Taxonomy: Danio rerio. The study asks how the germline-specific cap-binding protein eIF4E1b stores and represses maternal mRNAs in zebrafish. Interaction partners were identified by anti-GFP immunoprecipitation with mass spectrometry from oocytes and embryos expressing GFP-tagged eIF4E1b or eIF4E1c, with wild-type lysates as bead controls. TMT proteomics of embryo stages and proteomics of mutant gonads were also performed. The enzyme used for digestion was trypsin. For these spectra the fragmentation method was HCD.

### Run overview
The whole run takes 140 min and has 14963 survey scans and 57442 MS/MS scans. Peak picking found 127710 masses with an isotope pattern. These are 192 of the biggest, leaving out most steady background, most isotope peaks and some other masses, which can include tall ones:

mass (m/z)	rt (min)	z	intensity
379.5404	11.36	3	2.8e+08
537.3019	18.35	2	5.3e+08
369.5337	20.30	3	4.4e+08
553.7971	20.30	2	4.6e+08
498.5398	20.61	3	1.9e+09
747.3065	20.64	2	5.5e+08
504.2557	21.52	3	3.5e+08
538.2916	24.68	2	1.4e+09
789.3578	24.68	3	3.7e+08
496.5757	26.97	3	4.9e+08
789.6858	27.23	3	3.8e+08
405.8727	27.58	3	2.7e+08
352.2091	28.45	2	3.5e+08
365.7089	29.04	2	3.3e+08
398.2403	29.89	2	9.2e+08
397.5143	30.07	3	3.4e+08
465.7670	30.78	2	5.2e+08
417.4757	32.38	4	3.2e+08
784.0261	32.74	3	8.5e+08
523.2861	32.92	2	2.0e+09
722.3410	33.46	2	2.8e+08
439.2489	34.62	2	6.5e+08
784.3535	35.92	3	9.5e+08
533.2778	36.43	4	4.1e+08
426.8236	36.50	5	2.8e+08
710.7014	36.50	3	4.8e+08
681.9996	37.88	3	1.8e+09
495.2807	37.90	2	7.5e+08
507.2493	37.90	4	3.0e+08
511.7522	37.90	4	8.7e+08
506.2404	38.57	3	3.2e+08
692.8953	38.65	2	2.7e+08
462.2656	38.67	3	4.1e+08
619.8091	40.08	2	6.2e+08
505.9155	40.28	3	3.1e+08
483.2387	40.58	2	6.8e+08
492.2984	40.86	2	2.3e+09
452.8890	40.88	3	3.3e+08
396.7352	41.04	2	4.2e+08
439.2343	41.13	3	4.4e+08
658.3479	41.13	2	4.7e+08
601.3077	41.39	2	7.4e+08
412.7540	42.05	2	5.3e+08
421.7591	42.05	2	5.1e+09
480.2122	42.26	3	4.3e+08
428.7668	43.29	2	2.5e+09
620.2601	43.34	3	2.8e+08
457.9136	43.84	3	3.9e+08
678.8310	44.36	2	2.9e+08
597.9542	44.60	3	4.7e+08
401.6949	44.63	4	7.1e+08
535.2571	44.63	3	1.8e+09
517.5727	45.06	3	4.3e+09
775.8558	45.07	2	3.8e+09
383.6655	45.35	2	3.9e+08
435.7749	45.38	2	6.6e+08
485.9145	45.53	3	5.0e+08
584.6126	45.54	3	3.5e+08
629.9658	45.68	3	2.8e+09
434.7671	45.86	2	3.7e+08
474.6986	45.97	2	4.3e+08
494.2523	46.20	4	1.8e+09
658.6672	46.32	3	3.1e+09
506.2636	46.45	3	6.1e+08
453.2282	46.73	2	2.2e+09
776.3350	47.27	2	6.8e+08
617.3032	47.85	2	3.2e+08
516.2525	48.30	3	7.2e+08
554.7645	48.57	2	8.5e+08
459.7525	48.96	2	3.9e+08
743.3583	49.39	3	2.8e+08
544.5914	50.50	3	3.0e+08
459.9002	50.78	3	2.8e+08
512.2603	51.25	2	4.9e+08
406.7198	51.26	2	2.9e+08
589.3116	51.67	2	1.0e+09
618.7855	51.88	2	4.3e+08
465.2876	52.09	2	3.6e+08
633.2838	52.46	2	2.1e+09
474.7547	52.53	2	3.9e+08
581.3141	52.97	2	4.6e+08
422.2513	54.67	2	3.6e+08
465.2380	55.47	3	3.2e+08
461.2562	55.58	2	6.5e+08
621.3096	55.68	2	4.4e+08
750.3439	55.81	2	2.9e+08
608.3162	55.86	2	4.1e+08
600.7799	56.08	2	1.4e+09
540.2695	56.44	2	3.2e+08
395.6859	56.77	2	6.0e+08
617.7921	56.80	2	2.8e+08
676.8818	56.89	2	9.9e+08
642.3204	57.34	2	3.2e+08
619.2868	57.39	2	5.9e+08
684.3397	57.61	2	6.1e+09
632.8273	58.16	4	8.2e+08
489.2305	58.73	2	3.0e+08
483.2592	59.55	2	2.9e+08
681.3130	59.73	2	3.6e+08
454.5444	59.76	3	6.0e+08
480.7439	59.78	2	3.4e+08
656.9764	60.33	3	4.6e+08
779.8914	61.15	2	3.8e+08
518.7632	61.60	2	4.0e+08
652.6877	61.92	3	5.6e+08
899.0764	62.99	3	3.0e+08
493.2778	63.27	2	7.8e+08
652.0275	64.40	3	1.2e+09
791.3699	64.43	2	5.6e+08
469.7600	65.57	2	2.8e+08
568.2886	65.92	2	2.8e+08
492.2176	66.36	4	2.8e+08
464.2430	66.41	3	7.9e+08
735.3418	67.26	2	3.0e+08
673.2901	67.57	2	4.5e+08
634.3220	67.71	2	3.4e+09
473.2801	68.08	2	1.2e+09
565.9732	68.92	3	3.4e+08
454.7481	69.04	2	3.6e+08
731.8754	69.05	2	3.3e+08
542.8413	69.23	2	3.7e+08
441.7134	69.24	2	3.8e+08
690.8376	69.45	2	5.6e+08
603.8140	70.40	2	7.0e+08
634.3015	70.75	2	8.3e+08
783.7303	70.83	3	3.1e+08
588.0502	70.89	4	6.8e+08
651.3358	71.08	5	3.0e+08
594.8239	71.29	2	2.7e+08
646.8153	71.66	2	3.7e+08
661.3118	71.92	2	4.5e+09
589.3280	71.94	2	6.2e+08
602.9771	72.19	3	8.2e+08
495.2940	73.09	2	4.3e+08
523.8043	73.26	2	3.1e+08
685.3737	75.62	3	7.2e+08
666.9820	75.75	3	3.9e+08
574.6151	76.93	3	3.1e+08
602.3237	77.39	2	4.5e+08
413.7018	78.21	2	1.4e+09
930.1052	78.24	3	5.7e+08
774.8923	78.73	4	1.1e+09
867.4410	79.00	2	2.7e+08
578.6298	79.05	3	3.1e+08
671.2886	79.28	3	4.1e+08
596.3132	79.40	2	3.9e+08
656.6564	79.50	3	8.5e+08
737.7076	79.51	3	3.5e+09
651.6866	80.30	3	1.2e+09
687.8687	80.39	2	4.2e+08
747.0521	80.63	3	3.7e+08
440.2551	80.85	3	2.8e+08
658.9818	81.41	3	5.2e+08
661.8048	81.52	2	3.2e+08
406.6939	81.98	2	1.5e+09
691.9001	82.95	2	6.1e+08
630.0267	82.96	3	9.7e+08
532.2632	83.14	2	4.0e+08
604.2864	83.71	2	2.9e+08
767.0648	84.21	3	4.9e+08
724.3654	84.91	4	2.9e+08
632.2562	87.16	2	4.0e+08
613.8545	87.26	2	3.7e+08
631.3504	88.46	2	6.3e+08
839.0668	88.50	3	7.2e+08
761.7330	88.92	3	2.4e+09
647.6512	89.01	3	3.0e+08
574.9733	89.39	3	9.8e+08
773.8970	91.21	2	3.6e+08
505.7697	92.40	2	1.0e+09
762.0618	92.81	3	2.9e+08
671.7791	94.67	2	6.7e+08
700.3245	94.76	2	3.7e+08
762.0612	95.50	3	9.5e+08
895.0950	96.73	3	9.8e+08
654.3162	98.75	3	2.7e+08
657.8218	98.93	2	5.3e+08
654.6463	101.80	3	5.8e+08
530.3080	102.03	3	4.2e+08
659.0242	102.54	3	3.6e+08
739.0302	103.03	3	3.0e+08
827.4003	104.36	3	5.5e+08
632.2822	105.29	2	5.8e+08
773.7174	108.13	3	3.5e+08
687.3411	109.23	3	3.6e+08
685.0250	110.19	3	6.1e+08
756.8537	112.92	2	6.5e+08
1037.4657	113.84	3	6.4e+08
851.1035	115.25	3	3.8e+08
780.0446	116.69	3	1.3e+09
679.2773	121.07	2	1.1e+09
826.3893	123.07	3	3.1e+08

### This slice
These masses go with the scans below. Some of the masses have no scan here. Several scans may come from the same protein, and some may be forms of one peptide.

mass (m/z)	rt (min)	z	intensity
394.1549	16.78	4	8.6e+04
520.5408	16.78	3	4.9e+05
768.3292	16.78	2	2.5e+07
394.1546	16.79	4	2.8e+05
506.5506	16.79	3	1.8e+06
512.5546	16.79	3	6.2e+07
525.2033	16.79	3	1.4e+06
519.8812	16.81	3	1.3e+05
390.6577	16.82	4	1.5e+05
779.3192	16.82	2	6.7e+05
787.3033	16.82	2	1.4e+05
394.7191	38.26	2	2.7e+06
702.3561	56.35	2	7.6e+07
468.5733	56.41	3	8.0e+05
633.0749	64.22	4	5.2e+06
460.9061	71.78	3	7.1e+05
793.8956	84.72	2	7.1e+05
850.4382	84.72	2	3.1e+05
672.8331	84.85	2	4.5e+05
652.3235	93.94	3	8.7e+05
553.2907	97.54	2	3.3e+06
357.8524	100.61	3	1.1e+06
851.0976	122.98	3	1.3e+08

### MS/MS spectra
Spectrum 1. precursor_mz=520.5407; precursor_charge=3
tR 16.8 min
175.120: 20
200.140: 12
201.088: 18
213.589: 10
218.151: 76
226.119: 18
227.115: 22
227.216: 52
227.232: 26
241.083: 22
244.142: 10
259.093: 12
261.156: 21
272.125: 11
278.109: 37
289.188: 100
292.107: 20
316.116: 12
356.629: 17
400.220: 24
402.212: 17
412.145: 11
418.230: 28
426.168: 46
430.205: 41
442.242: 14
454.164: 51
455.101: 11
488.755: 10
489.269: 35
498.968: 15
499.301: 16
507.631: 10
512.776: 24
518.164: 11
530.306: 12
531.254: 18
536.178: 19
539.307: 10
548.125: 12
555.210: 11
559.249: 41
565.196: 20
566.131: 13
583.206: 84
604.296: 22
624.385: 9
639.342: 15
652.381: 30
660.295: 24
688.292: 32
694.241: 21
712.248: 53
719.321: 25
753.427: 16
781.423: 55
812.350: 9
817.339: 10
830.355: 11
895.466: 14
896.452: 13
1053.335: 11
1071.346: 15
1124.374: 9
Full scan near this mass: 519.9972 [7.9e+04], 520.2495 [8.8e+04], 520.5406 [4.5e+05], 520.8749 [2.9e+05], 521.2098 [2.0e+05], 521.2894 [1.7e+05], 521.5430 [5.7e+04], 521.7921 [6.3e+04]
Interpreted peaks: 218.15 y2+, 289.19 y3+, 418.23 y4+, 489.27 y5+, 604.30 y6+, 719.32 y7+, 244.14 b2+, 454.16 b4+, 583.21 b5+, 292.11 b5++, 712.25 b6+, 356.63 b6++, 1071.35 b9+, 536.18 b9++, 200.14 y2-H2O+, 400.22 y4-H2O+, 830.36 y8-H2O+, 227.12 b2-NH3+, 565.20 b5-H2O+, 694.24 b6-H2O+, 412.15 b7-H2O++, 1053.34 b9-H2O+, 1124.37 b10-H2O+, 426.17 a4+, 555.21 a5+, 201.09 AE internal, 241.08 EE-H2O internal, 259.09 EE internal, 272.13 AEA internal, 316.12 DAE internal
Call: SRGEEEEDDAEAAK plus an aluminium ion in place of three protons (+23.958 Da), site not determined
ID confidence: strong, 90%
Other contenders: none close

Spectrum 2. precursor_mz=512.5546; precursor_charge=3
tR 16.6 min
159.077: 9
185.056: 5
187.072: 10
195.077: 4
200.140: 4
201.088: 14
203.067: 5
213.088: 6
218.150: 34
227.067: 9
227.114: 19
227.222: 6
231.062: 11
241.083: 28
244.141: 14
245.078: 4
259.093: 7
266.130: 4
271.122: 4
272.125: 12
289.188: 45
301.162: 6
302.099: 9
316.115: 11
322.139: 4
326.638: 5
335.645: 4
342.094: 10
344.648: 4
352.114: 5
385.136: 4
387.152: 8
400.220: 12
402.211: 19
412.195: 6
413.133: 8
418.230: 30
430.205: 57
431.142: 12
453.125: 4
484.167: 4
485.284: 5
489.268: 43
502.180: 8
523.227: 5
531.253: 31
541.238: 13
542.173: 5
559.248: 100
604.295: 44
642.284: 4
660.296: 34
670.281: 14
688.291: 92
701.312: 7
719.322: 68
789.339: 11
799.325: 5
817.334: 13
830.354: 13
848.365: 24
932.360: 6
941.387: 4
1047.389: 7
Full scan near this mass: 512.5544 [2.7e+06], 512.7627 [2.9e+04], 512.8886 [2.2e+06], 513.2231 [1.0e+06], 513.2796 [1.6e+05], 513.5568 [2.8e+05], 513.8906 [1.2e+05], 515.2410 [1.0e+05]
Compared with scan 1, the neutral mass is about 23.96 Da lighter. The peaks in common include scan 1's b2+, y2+, y3+, y4+, y5+, y6+ and y7+. Moved by the same mass, divided by the ion's charge: scan 1's b4+ to 430.21, b5+ to 559.25, b6+ to 688.29, b6++ to 344.65, b9+ to 1047.39.
Interpreted peaks: 218.15 y2+, 289.19 y3+, 418.23 y4+, 489.27 y5+, 604.30 y6+, 719.32 y7+, 848.37 y8+, 244.14 b2+, 301.16 b3+, 430.21 b4+, 559.25 b5+, 688.29 b6+, 344.65 b6++, 817.33 b7+, 932.36 b8+, 1047.39 b9+, 200.14 y2-H2O+, 400.22 y4-H2O+, 701.31 y7-H2O+, 830.35 y8-H2O+, 227.11 b2-NH3+, 412.20 b4-H2O+, 541.24 b5-H2O+, 271.12 b5-H2O++, 670.28 b6-H2O+, 335.65 b6-H2O++, 799.33 b7-H2O+, 402.21 a4+, 531.25 a5+, 660.30 a6+, 789.34 a7+, 159.08 GE-CO internal, 187.07 GE internal, 201.09 AE internal, 203.07 DD-CO internal, 227.07 ED-H2O internal, 231.06 DD internal, 241.08 EE-H2O internal, 245.08 ED internal, 259.09 EE internal, 272.13 AEA internal, 302.10 DDA internal, 316.12 GEE internal, 387.15 DAEA internal, 431.14 EDDA internal
Call: SRGEEEEDDAEAAK
ID confidence: very strong, 99%
Other contenders: none close

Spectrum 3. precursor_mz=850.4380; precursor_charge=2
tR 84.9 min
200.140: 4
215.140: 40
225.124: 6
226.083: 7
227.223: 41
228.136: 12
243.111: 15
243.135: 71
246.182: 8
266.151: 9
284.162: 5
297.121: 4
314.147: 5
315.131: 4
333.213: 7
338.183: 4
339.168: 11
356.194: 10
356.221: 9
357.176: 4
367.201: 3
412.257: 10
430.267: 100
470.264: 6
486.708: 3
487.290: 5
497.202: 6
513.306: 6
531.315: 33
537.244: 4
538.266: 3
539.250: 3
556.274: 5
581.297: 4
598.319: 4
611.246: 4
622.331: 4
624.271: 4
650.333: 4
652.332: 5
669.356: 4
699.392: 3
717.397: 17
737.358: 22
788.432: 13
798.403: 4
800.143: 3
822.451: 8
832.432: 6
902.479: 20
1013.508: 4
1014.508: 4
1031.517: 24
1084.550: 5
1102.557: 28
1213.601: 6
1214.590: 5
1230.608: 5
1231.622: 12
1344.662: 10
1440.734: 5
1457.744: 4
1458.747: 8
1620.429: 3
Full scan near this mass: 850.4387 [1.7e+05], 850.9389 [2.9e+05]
Interpreted peaks: 246.18 y2+, 333.21 y3+, 430.27 y4+, 531.32 y5+, 717.40 y6+, 788.43 y7+, 902.48 y8+, 1031.52 y9+, 1102.56 y10+, 1230.61 y11+, 1344.66 y12+, 1457.74 y13+, 243.14 b2+, 356.22 b3+, 470.26 b4+, 598.32 b5+, 669.36 b6+, 798.40 b7+, 412.26 y4-H2O+, 513.31 y5-H2O+, 699.39 y6-H2O+, 1013.51 y9-H2O+, 1084.55 y10-H2O+, 1213.60 y11-NH3+, 1440.73 y13-NH3+, 225.12 b2-H2O+, 581.30 b5-NH3+, 652.33 b6-NH3+, 215.14 a2+, 200.14 LN-CO internal, 228.14 LN internal, 243.11 NQ internal, 266.15 PSV-H2O internal, 284.16 PSV internal, 297.12 AEN-H2O internal, 314.15 NQA internal, 315.13 AEN internal, 339.17 ELN-H2O internal, 356.19 LNQ internal, 357.18 ELN internal, 1014.51 y9-H2O+ M+1
Call: IELNQAENAWTPSVK
ID confidence: very strong, 99%
Other contenders: none close

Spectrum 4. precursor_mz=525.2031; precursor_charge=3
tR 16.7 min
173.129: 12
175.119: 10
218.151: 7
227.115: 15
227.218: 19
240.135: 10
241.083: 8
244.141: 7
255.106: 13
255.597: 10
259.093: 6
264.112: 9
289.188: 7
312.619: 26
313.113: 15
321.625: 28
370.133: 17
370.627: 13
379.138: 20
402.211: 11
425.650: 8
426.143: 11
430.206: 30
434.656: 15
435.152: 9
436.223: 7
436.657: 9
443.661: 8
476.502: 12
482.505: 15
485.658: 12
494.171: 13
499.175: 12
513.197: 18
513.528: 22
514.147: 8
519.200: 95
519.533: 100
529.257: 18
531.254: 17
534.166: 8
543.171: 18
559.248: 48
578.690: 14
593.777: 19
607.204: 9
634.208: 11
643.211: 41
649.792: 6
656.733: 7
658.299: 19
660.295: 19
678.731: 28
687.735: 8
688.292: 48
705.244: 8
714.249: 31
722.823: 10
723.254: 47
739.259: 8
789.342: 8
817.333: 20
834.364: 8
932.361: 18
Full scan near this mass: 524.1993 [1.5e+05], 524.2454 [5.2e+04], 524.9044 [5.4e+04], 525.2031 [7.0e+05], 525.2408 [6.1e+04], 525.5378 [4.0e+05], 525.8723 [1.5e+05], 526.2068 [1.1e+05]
Relative to scan 2, the neutral mass is about 37.95 Da heavier. Recurring here: scan 2's b2+, b4+, b5+, b6+, b7+, b8+, y2+ and y3+.
Interpreted peaks: 218.15 y2+, 289.19 y3+, 321.63 y6++, 379.14 y7++, 443.66 y8++, 244.14 b2+, 430.21 b4+, 559.25 b5+, 688.29 b6+, 817.33 b7+, 932.36 b8+, 543.17 b9++, 578.69 b10++, 643.21 b11++, 678.73 b12++, 714.25 b13++, 312.62 y6-H2O++, 313.11 y6-NH3++, 739.26 y7-H2O+, 370.13 y7-H2O++, 370.63 y7-NH3++, 434.66 y8-H2O++, 499.18 y9-H2O++, 656.73 y12-H2O++, 227.12 b2-NH3+, 534.17 b9-H2O++, 634.21 b11-H2O++, 705.24 b13-H2O++, 402.21 a4+, 531.25 a5+, 660.30 a6+, 789.34 a7+, 519.20 prec-H2O+++, 519.53 prec-NH3+++, 241.08 EE-H2O internal, 259.09 EE internal
Call: SRGEEEEDDAEAAK, carrying a calcium ion in place of two protons (+37.947 Da) at an undetermined site
ID confidence: strong, 90%
Other contenders: none close

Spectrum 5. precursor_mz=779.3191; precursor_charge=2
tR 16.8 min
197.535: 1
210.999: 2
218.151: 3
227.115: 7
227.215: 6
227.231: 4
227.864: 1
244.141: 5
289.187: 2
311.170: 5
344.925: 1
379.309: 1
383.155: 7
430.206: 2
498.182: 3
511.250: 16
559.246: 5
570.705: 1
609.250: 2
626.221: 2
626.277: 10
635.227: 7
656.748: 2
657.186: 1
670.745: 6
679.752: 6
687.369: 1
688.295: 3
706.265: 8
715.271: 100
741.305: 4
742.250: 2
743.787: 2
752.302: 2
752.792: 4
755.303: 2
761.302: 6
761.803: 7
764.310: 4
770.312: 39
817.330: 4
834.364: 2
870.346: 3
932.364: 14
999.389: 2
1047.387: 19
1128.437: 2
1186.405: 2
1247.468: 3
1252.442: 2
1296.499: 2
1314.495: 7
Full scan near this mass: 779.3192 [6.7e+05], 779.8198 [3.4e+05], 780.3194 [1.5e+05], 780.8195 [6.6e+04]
Against scan 2, the neutral mass is about 21.98 Da heavier. The peaks in common include scan 2's b4+, b5+, b6+, b7+, b8+, b9+, y2+ and y3+. Shifted by that mass: scan 2's y5+ to 511.25, y6+ to 626.28, y7+ to 741.31, y8+ to 870.35.
Interpreted peaks: 218.15 y2+, 289.19 y3+, 511.25 y5+, 626.28 y6+, 741.31 y7+, 870.35 y8+, 999.39 y9+, 1128.44 y10+, 1314.50 y12+, 244.14 b2+, 430.21 b4+, 559.25 b5+, 688.30 b6+, 817.33 b7+, 932.36 b8+, 1047.39 b9+, 635.23 b11++, 670.75 b12++, 706.27 b13++, 609.25 y6-NH3+, 227.12 b2-NH3+, 626.22 b11-H2O++, 770.31 prec-H2O++
Call: SRGEEEEDDAEAAK with a sodium ion in place of a proton (+21.982 Da); the site is not settled
ID confidence: strong, 90%
Other contenders: none close

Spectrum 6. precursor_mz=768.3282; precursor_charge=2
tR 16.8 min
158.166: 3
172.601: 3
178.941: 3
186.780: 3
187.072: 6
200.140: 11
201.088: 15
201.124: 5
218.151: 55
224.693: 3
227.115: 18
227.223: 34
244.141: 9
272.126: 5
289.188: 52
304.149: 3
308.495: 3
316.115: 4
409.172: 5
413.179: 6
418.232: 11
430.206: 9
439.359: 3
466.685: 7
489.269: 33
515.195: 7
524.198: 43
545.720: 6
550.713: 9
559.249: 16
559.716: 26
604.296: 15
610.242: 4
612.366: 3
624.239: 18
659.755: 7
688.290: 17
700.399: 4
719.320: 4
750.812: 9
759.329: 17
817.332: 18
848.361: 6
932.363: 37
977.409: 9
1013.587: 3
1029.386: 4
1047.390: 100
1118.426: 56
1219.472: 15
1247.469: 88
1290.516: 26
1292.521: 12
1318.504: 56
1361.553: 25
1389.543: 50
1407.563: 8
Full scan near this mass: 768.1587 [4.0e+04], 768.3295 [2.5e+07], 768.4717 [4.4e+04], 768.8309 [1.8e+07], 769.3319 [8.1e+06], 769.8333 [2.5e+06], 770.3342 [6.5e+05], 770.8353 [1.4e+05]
The same neutral mass as scan 2, in a different charge state and at about the same time. Shared peaks include that scan's b9+, y2+, y3+, y4+, y5+, y6+, y7+ and y8+.
Interpreted peaks: 218.15 y2+, 289.19 y3+, 418.23 y4+, 489.27 y5+, 604.30 y6+, 719.32 y7+, 848.36 y8+, 977.41 y9+, 1292.52 y12+, 244.14 b2+, 430.21 b4+, 559.25 b5+, 688.29 b6+, 817.33 b7+, 409.17 b7++, 932.36 b8+, 466.69 b8++, 1047.39 b9+, 524.20 b9++, 1118.43 b10+, 559.72 b10++, 1247.47 b11+, 624.24 b11++, 1318.50 b12+, 659.76 b12++, 1389.54 b13+, 200.14 y2-H2O+, 201.12 y2-NH3+, 227.12 b2-NH3+, 413.18 b4-NH3+, 1029.39 b9-H2O+, 515.20 b9-H2O++, 550.71 b10-H2O++, 1219.47 a11+, 1290.52 a12+, 1361.55 a13+, 759.33 prec-H2O++, 187.07 GE internal, 201.09 AE internal, 272.13 AEA internal, 316.12 GEE internal
Call: SRGEEEEDDAEAAK
ID confidence: very strong, 99%
Other contenders: none close

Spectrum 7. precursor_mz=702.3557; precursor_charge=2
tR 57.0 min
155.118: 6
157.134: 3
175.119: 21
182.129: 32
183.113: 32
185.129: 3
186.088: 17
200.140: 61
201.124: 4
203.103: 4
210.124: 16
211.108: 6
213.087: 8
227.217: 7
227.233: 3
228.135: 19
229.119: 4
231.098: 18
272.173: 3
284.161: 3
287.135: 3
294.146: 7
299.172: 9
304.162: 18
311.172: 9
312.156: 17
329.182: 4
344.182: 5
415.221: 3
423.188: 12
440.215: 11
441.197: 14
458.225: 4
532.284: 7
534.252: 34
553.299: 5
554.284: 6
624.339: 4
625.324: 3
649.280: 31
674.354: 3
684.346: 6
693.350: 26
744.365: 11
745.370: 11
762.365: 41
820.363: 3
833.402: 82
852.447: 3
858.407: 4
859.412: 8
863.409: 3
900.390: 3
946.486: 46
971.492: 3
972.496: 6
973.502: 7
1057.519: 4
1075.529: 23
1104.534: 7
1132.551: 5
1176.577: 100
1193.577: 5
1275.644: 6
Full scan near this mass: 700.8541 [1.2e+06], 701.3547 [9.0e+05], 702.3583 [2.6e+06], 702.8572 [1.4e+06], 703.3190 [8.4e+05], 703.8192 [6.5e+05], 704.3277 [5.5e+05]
Interpreted peaks: 175.12 y1+, 304.16 y2+, 534.25 y4+, 649.28 y5+, 762.37 y6+, 833.40 y7+, 946.49 y8+, 1075.53 y9+, 1176.58 y10+, 1275.64 y11+, 228.14 b2+, 329.18 b3+, 458.23 b4+, 287.14 y2-NH3+, 1057.52 y9-H2O+, 210.12 b2-H2O+, 211.11 b2-NH3+, 311.17 b3-H2O+, 312.16 b3-NH3+, 440.22 b4-H2O+, 441.20 b4-NH3+, 553.30 b5-H2O+, 554.28 b5-NH3+, 624.34 b6-H2O+, 625.32 b6-NH3+, 852.45 b8-H2O+, 200.14 a2+, 693.35 prec-H2O++, 157.13 LA-CO internal, 183.11 VT-H2O internal, 185.13 LA internal, 201.12 VT internal, 203.10 TE-CO internal, 213.09 TE-H2O internal, 229.12 ID internal, 231.10 TE internal, 344.18 TEL internal, 415.22 TELA internal
Call: QVTELAIDTEER
ID confidence: very strong, 99%
Other contenders: none close
Likely also present: ANIMLNPDGSVNR/2 at m/z 700.85, with 186.09 b2+, 299.17 b3+, 532.28 y5+, 744.37 y7+, 858.41 y8+, 971.49 y9+

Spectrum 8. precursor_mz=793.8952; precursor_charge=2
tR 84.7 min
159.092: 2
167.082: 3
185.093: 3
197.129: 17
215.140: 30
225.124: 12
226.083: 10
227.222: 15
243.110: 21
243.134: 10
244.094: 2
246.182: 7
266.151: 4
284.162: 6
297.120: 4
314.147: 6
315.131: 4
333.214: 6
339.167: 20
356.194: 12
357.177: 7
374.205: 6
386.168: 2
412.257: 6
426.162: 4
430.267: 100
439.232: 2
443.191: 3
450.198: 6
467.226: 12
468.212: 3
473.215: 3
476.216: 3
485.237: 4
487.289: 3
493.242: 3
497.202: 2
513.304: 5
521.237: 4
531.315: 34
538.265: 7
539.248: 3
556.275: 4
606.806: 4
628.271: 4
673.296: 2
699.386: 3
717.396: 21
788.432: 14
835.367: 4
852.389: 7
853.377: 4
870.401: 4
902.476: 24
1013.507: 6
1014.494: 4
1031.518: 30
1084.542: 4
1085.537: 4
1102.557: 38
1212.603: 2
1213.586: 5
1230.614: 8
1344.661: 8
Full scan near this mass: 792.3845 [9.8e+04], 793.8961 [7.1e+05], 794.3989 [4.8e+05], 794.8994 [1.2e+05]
Relative to scan 3, this peptide measures about 113.09 Da lighter. The two peak together, so the shorter may have broken off the longer in the ion source. The peaks in common include that scan's y5+, y6+, y7+, y8+, y9+, y10+, y11+ and y12+. Shifted by that mass: that scan's b3+ to 243.13 (b2+ here), b4+ to 357.18 (b3+ here), b5+ to 485.24 (b4+ here), b6+ to 556.28 (b5+ here).
Interpreted peaks: 246.18 y2+, 333.21 y3+, 430.27 y4+, 531.32 y5+, 717.40 y6+, 788.43 y7+, 902.48 y8+, 1031.52 y9+, 1102.56 y10+, 1230.61 y11+, 1344.66 y12+, 243.13 b2+, 357.18 b3+, 485.24 b4+, 556.28 b5+, 870.40 b8+, 412.26 y4-H2O+, 513.30 y5-H2O+, 699.39 y6-H2O+, 1013.51 y9-H2O+, 1014.49 y9-NH3+, 1084.54 y10-H2O+, 1085.54 y10-NH3+, 1212.60 y11-H2O+, 1213.59 y11-NH3+, 606.81 y11-H2O++, 225.12 b2-H2O+, 339.17 b3-H2O+, 467.23 b4-H2O+, 468.21 b4-NH3+, 538.27 b5-H2O+, 539.25 b5-NH3+, 852.39 b8-H2O+, 853.38 b8-NH3+, 215.14 a2+, 167.08 PS-H2O internal, 185.09 PS internal, 226.08 EN-H2O internal, 243.11 NQ internal, 244.09 EN internal, 266.15 PSV-H2O internal, 284.16 PSV internal, 297.12 AEN-H2O internal, 314.15 NQA internal, 315.13 AEN internal, 356.19 LNQ internal, 386.17 AENA internal, 443.19 NQAE internal, 473.22 NAWT internal, 159.09 immonium W
Call: ELNQAENAWTPSVK
ID confidence: very strong, 99%
Other contenders: none close

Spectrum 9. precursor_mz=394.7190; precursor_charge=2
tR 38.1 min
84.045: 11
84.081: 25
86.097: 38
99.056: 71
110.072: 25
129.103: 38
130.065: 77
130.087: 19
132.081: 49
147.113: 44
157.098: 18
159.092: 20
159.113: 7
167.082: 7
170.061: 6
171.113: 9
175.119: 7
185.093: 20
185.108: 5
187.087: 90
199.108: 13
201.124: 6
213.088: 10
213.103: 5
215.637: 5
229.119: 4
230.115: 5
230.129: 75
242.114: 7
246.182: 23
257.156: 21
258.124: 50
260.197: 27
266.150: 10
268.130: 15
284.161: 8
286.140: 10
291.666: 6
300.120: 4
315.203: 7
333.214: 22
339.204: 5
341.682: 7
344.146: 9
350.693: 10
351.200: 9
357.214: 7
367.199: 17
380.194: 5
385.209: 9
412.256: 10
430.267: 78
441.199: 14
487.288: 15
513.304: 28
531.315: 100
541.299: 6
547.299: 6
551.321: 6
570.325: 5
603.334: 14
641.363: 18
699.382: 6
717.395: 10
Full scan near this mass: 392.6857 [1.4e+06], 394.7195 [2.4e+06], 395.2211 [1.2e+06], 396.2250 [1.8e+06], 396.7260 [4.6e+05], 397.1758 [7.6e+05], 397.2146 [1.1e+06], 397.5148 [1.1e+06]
Compared with scan 8, this peptide measures about 798.35 Da lighter. Recurring here: that scan's y2+, y3+, y4+, y5+ and y6+.
Interpreted peaks: 147.11 y1+, 246.18 y2+, 333.21 y3+, 430.27 y4+, 215.64 y4++, 531.32 y5+, 717.40 y6+, 258.12 b2+, 129.10 y1-H2O+, 130.09 y1-NH3+, 315.20 y3-H2O+, 412.26 y4-H2O+, 513.30 y5-H2O+, 257.16 y5-H2O++, 699.38 y6-H2O+, 230.13 a2+, 157.10 PS-CO internal, 167.08 PS-H2O internal, 171.11 TP-CO internal, 185.09 PS internal, 199.11 TP internal, 266.15 PSV-H2O internal, 268.13 TPS-H2O internal, 284.16 PSV internal, 286.14 TPS internal, 385.21 TPSV internal, 84.08 immonium K-NH3, 159.09 immonium W
Call: AWTPSVK
ID confidence: very strong, 99%
Other contenders: none close

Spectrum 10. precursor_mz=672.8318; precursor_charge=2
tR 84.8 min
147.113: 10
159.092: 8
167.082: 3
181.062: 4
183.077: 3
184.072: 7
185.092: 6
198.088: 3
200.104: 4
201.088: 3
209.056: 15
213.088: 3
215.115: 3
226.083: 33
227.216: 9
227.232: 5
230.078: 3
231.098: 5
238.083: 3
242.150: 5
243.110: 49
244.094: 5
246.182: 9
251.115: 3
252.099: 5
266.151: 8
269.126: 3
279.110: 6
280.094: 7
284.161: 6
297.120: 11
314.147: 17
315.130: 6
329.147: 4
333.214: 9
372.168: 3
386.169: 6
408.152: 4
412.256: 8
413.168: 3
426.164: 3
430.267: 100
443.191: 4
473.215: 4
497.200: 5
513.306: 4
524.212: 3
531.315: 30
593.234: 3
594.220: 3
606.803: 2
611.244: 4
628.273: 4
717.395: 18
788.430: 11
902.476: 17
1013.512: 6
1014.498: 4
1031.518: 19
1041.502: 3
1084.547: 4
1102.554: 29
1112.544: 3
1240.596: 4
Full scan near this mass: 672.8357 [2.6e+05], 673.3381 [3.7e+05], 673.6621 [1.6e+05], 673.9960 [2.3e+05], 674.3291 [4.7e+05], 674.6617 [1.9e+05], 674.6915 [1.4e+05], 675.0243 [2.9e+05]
Compared with scan 8, this peptide measures about 242.13 Da lighter. The peaks in common include that scan's y3+, y4+, y5+, y6+, y7+, y8+, y9+ and y10+. Shifted by that mass: that scan's b4+ to 243.11 (b2+ here), b5+ to 314.15 (b3+ here), b8+ to 628.27 (b6+ here).
Interpreted peaks: 147.11 y1+, 246.18 y2+, 333.21 y3+, 430.27 y4+, 531.32 y5+, 717.40 y6+, 788.43 y7+, 902.48 y8+, 1031.52 y9+, 1102.55 y10+, 243.11 b2+, 314.15 b3+, 443.19 b4+, 628.27 b6+, 412.26 y4-H2O+, 513.31 y5-H2O+, 1013.51 y9-H2O+, 1014.50 y9-NH3+, 1084.55 y10-H2O+, 606.80 y11-H2O++, 226.08 b2-NH3+, 297.12 b3-NH3+, 426.16 b4-NH3+, 611.24 b6-NH3+, 215.12 a2+, 167.08 PS-H2O internal, 183.08 AE-H2O internal, 185.09 PS internal, 200.10 QA internal, 201.09 AE internal, 244.09 EN internal, 266.15 PSV-H2O internal, 284.16 PSV internal, 315.13 AEN internal, 329.15 QAE internal, 372.17 NAW internal, 386.17 AENA internal, 473.22 NAWT internal, 159.09 immonium W
Call: NQAENAWTPSVK
ID confidence: very strong, 99%
Other contenders: none close

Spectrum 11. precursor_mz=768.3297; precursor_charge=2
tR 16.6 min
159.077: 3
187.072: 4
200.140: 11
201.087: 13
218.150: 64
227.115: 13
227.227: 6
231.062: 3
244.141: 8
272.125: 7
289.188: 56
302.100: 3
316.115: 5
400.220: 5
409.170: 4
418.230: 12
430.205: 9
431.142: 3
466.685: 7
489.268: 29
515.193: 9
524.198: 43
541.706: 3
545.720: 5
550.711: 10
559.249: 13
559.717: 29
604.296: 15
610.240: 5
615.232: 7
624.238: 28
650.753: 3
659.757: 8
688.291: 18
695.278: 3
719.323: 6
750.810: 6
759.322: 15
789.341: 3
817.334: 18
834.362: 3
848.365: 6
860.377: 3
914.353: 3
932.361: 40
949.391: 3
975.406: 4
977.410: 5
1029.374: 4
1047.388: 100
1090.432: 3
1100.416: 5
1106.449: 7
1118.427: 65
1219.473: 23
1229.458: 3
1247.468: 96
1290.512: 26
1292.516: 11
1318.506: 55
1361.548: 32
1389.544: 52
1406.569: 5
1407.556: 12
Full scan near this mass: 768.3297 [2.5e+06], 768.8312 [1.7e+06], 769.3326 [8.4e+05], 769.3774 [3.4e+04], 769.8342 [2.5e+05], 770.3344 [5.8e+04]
Same neutral mass as scan 2, in a different charge state and at about the same time. The peaks in common include that scan's b9+, y2+, y3+, y4+, y5+, y6+, y7+ and y8+.
Interpreted peaks: 218.15 y2+, 289.19 y3+, 418.23 y4+, 489.27 y5+, 604.30 y6+, 719.32 y7+, 848.37 y8+, 977.41 y9+, 1106.45 y10+, 1292.52 y12+, 244.14 b2+, 430.21 b4+, 559.25 b5+, 688.29 b6+, 817.33 b7+, 409.17 b7++, 932.36 b8+, 466.69 b8++, 1047.39 b9+, 524.20 b9++, 1118.43 b10+, 559.72 b10++, 1247.47 b11+, 624.24 b11++, 1318.51 b12+, 659.76 b12++, 1389.54 b13+, 695.28 b13++, 200.14 y2-H2O+, 400.22 y4-H2O+, 227.12 b2-NH3+, 914.35 b8-H2O+, 1029.37 b9-H2O+, 515.19 b9-H2O++, 1100.42 b10-H2O+, 550.71 b10-H2O++, 1229.46 b11-H2O+, 615.23 b11-H2O++, 650.75 b12-H2O++, 789.34 a7+, 1090.43 a10+, 1219.47 a11+, 1290.51 a12+, 1361.55 a13+, 759.32 prec-H2O++, 159.08 GE-CO internal, 187.07 GE internal, 201.09 AE internal, 231.06 DD internal, 272.13 AEA internal, 302.10 DDA internal, 316.12 GEE internal, 431.14 EDDA internal
Call: SRGEEEEDDAEAAK
ID confidence: very strong, 99%
Other contenders: none close

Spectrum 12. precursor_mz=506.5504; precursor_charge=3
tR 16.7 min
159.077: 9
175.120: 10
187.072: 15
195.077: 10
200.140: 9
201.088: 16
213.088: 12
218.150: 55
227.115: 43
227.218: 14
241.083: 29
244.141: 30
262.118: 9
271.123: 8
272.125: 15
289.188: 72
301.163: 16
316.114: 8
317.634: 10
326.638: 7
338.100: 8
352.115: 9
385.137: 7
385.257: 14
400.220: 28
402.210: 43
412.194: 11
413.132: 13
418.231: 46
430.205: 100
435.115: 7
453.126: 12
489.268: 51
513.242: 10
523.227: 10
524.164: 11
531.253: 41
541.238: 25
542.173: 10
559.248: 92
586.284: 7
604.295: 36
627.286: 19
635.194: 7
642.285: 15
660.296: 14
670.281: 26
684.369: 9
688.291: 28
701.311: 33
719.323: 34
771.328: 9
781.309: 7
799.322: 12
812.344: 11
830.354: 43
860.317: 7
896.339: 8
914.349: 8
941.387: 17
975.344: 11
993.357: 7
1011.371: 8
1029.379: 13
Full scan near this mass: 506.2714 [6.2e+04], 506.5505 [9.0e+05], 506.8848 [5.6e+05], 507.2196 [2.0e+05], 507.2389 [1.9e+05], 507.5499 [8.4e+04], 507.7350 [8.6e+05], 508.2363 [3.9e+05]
Relative to scan 6, this peptide measures about 18.01 Da lighter. The peaks in common include scan 6's b5+, b6+, y2+, y3+, y4+, y5+, y6+ and y7+. Shifted by that mass: that scan's b7+ to 799.32, b8+ to 914.35, b9+ to 1029.38, y8+ to 830.35.
Interpreted peaks: 218.15 y2+, 289.19 y3+, 418.23 y4+, 489.27 y5+, 604.30 y6+, 719.32 y7+, 830.35 y8+, 244.14 b2+, 301.16 b3+, 430.21 b4+, 559.25 b5+, 688.29 b6+, 799.32 b7+, 914.35 b8+, 1029.38 b9+, 200.14 y2-H2O+, 400.22 y4-H2O+, 586.28 y6-H2O+, 701.31 y7-H2O+, 812.34 y8-H2O+, 941.39 y9-H2O+, 227.12 b2-NH3+, 412.19 b4-H2O+, 541.24 b5-H2O+, 271.12 b5-H2O++, 670.28 b6-H2O+, 781.31 b7-H2O+, 896.34 b8-H2O+, 1011.37 b9-H2O+, 402.21 a4+, 531.25 a5+, 660.30 a6+, 771.33 a7+, 159.08 GE-CO internal, 187.07 GE internal, 201.09 AE internal, 213.09 EE(-h2o)-CO internal, 241.08 EE(-h2o) internal, 272.13 AEA internal, 316.11 GEE internal, 413.13 E(-h2o)DDA internal
Call: SRGEEEE(-h2o)DDAEAAK
ID confidence: strong, 85%
Other contenders: none close

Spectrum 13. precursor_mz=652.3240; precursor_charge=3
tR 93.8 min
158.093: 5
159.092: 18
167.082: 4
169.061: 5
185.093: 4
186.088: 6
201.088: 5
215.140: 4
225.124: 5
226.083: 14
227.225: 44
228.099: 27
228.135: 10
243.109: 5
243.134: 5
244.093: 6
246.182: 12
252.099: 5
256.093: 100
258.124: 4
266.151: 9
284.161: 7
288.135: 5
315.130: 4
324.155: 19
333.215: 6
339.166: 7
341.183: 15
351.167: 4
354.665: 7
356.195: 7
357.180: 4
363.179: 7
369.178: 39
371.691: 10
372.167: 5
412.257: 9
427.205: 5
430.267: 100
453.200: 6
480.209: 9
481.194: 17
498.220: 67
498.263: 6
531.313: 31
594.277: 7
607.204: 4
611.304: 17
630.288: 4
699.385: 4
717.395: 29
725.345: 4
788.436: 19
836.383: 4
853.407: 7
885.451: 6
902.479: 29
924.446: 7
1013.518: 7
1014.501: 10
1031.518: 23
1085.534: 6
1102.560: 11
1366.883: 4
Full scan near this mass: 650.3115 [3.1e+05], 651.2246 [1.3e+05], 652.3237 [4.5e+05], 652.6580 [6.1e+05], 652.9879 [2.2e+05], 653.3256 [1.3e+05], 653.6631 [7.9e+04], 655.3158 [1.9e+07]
Compared with scan 3, the neutral mass is about 255.09 Da heavier. The peaks in common include scan 3's y3+, y4+, y5+, y6+, y7+, y8+, y9+ and y10+. Moved by the same mass: that scan's b2+ to 498.22 (b4+ here), b3+ to 611.30 (b5+ here), b4+ to 725.35 (b6+ here), b5+ to 853.41 (b7+ here), b6+ to 924.45 (b8+ here).
Interpreted peaks: 246.18 y2+, 333.22 y3+, 430.27 y4+, 531.31 y5+, 717.40 y6+, 788.44 y7+, 902.48 y8+, 1031.52 y9+, 1102.56 y10+, 256.09 b2+, 369.18 b3+, 498.22 b4+, 611.30 b5+, 725.35 b6+, 853.41 b7+, 924.45 b8+, 412.26 y4-H2O+, 699.39 y6-H2O+, 885.45 y8-NH3+, 1013.52 y9-H2O+, 1014.50 y9-NH3+, 1085.53 y10-NH3+, 351.17 b3-H2O+, 480.21 b4-H2O+, 481.19 b4-NH3+, 594.28 b5-NH3+, 836.38 b7-NH3+, 228.10 a2+, 341.18 a3+, 158.09 NA-CO internal, 167.08 PS-H2O internal, 185.09 PS internal, 186.09 NA internal, 201.09 AE internal, 215.14 IE-CO internal, 225.12 IE-H2O internal, 226.08 EN-H2O internal, 228.14 NI internal, 243.11 NQ internal, 243.13 IE internal, 244.09 EN internal, 258.12 AW internal, 266.15 PSV-H2O internal, 284.16 PSV internal, 288.14 WT internal, 315.13 AEN internal, 339.17 NIE-H2O internal, 356.20 LNQ internal, 357.18 NIE internal, 372.17 NAW internal, 159.09 immonium W
Call: (+26)-DNIELNQAENAWTPSVK
ID confidence: moderate, 75%
Other contenders: none close

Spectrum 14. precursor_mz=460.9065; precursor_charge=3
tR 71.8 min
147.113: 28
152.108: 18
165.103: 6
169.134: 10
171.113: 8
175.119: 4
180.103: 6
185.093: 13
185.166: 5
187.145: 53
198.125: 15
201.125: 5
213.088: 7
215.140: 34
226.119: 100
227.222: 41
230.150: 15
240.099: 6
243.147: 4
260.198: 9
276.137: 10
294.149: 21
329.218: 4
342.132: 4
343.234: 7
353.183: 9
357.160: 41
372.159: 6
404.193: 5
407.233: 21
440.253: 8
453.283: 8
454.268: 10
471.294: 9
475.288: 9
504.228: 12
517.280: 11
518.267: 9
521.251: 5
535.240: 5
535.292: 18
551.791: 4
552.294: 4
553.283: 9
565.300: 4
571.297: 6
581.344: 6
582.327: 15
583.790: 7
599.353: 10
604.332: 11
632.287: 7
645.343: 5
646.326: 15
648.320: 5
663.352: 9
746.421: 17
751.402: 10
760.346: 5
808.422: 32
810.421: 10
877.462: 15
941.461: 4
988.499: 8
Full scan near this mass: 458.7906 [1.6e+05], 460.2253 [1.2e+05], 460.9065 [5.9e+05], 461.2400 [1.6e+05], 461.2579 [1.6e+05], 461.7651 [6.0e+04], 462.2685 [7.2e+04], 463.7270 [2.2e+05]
Interpreted peaks: 147.11 y1+, 294.15 y2+, 407.23 y3+, 535.29 y4+, 663.35 y5+, 810.42 y6+, 941.46 y7+, 583.79 y9++, 215.14 b2+, 440.25 b4+, 571.30 b5+, 230.15 y2-CH4SO+, 276.14 y2-H2O+, 343.23 y3-CH4SO+, 471.29 y4-CH4SO+, 517.28 y4-H2O+, 518.27 y4-NH3+, 599.35 y5-CH4SO+, 646.33 y5-NH3+, 746.42 y6-CH4SO+, 877.46 y7-CH4SO+, 551.79 y9-CH4SO++, 553.28 b5-H2O+, 187.15 a2+, 357.16 PQM internal, 404.19 FQQ internal, 504.23 PQMF internal, 632.29 PQMFQ internal, 760.35 PQMFQQ internal, 552.29 y9-CH4SO++ M+1
Call: LTPQMFQQLM(ox)K
ID confidence: very strong, 99%
Other contenders: none close

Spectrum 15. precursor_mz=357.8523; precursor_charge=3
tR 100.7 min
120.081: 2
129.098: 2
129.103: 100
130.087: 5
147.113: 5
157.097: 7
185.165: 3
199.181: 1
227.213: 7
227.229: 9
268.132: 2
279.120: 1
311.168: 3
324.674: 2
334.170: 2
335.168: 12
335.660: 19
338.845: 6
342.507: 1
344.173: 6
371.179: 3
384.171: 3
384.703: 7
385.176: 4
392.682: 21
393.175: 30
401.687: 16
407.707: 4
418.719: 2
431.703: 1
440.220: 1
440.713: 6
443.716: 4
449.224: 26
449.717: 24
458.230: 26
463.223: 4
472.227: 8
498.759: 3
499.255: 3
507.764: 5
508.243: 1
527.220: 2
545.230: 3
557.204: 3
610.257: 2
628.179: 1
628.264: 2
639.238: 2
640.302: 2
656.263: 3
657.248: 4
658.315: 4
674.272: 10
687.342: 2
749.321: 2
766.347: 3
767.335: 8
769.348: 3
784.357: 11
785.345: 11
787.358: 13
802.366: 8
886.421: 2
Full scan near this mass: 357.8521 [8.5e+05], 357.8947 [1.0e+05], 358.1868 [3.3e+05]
Interpreted peaks: 147.11 y1+, 687.34 y5+, 344.17 y5++, 802.37 y6+, 401.69 y6++, 458.23 y7++, 507.76 y8++, 338.85 y8+++, 157.10 b2+, 130.09 y1-NH3+, 279.12 y4-NH3++, 335.17 y5-H2O++, 335.66 y5-NH3++, 784.36 y6-H2O+, 785.35 y6-NH3+, 392.68 y6-H2O++, 393.18 y6-NH3++, 449.22 y7-H2O++, 449.72 y7-NH3++, 498.76 y8-H2O++, 499.26 y8-NH3++, 129.10 a2+, 120.08 immonium F
Call: GVIDLIFEK with a calcium ion in place of two protons (+37.947 Da) (unlocalised)
ID confidence: strong, 90%
Other contenders: none close

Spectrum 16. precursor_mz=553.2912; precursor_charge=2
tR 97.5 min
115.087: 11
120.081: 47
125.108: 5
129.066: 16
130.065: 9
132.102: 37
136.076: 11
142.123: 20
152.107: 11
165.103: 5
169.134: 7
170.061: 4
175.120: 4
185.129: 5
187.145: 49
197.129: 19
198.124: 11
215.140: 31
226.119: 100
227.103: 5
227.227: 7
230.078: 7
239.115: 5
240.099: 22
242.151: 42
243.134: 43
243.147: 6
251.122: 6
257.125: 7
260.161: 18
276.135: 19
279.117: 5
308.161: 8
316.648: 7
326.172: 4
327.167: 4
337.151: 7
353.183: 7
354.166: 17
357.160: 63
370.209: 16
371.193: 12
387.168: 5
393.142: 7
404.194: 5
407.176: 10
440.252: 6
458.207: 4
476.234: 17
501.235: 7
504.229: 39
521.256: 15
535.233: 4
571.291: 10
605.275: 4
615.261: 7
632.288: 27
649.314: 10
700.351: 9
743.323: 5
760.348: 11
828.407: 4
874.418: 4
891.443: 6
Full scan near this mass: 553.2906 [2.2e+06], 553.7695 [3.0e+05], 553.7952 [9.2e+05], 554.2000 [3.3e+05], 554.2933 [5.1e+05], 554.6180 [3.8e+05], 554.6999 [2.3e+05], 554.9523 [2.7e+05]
Against scan 14, this peptide measures about 275.13 Da lighter. Recurring here: scan 14's b2+, b4+ and b5+. Moved by the same mass: that scan's y3+ to 132.10 (y1+ here), y4+ to 260.16 (y2+ here).
Interpreted peaks: 132.10 y1+, 260.16 y2+, 891.44 y7+, 215.14 b2+, 440.25 b4+, 571.29 b5+, 242.15 y2-H2O+, 243.13 y2-NH3+, 370.21 y3-H2O+, 371.19 y3-NH3+, 874.42 y7-NH3+, 197.13 b2-H2O+, 700.35 b6-H2O+, 828.41 b7-H2O+, 187.15 a2+, 327.17 TPQ internal, 357.16 PQM internal, 404.19 FQQ internal, 407.18 QMF internal, 458.21 TPQM internal, 504.23 PQMF internal, 535.23 QMFQ internal, 632.29 PQMFQ internal, 760.35 PQMFQQ internal, 120.08 immonium F
Call: LTPQMFQQL
ID confidence: very strong, 99%
Other contenders: none close

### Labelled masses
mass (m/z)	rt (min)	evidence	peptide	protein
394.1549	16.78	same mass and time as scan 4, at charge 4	SRGEEEEDDAEAAK and a calcium ion in place of two protons (+37.947 Da), position not fixed by the fragments	eif4g1a
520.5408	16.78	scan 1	SRGEEEEDDAEAAK + an aluminium ion in place of three protons (+23.958 Da) (site open)	eif4g1a
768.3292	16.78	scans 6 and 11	SRGEEEEDDAEAAK	eif4g1a
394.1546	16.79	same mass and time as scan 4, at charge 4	SRGEEEEDDAEAAK + a calcium ion in place of two protons (+37.947 Da) (site open)	eif4g1a
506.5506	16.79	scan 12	SRGEEEE(-h2o)DDAEAAK	eif4g1a
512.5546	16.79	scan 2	SRGEEEEDDAEAAK	eif4g1a
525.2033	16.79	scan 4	SRGEEEEDDAEAAK, carrying a calcium ion in place of two protons (+37.947 Da) at an undetermined site	eif4g1a
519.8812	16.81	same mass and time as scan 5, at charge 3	SRGEEEEDDAEAAK + a sodium ion in place of a proton (+21.982 Da) (site open)	eif4g1a
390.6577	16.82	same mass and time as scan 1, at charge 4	SRGEEEEDDAEAAK with an aluminium ion in place of three protons (+23.958 Da); the site is not settled	eif4g1a
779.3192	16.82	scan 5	SRGEEEEDDAEAAK plus a sodium ion in place of a proton (+21.982 Da), site not determined	eif4g1a
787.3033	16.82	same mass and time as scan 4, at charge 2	SRGEEEEDDAEAAK, carrying a calcium ion in place of two protons (+37.947 Da) at an undetermined site	eif4g1a
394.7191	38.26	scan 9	AWTPSVK	eif4g1a
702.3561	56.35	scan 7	QVTELAIDTEER	eif4g1a
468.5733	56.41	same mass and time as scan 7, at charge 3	QVTELAIDTEER	eif4g1a
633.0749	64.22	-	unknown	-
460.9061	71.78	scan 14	LTPQMFQQLM(ox)K	eif4g1a
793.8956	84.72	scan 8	ELNQAENAWTPSVK	eif4g1a
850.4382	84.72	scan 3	IELNQAENAWTPSVK	eif4g1a
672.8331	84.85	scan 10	NQAENAWTPSVK	eif4g1a
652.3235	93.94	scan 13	(+26)-DNIELNQAENAWTPSVK (uncertain)	eif4g1a, if the peptide is right
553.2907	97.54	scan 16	LTPQMFQQL	eif4g1a
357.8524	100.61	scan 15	GVIDLIFEK and a calcium ion in place of two protons (+37.947 Da), position not fixed by the fragments	eif4g1a
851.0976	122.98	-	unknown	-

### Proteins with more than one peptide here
- Scans 1, 2, 3, 4, 5, 6, 7, 8, 9, 10, 11, 12, 14, 15 and 16: 9 peptides of Eukaryotic translation initiation factor 4 gamma 1a isoform X1 (eif4g1a, A0A8M3B020). These scans cover residues 747-761, 766-779, 794-816 and 819-827 of its 1640 residues. Scan 13 may belong here too.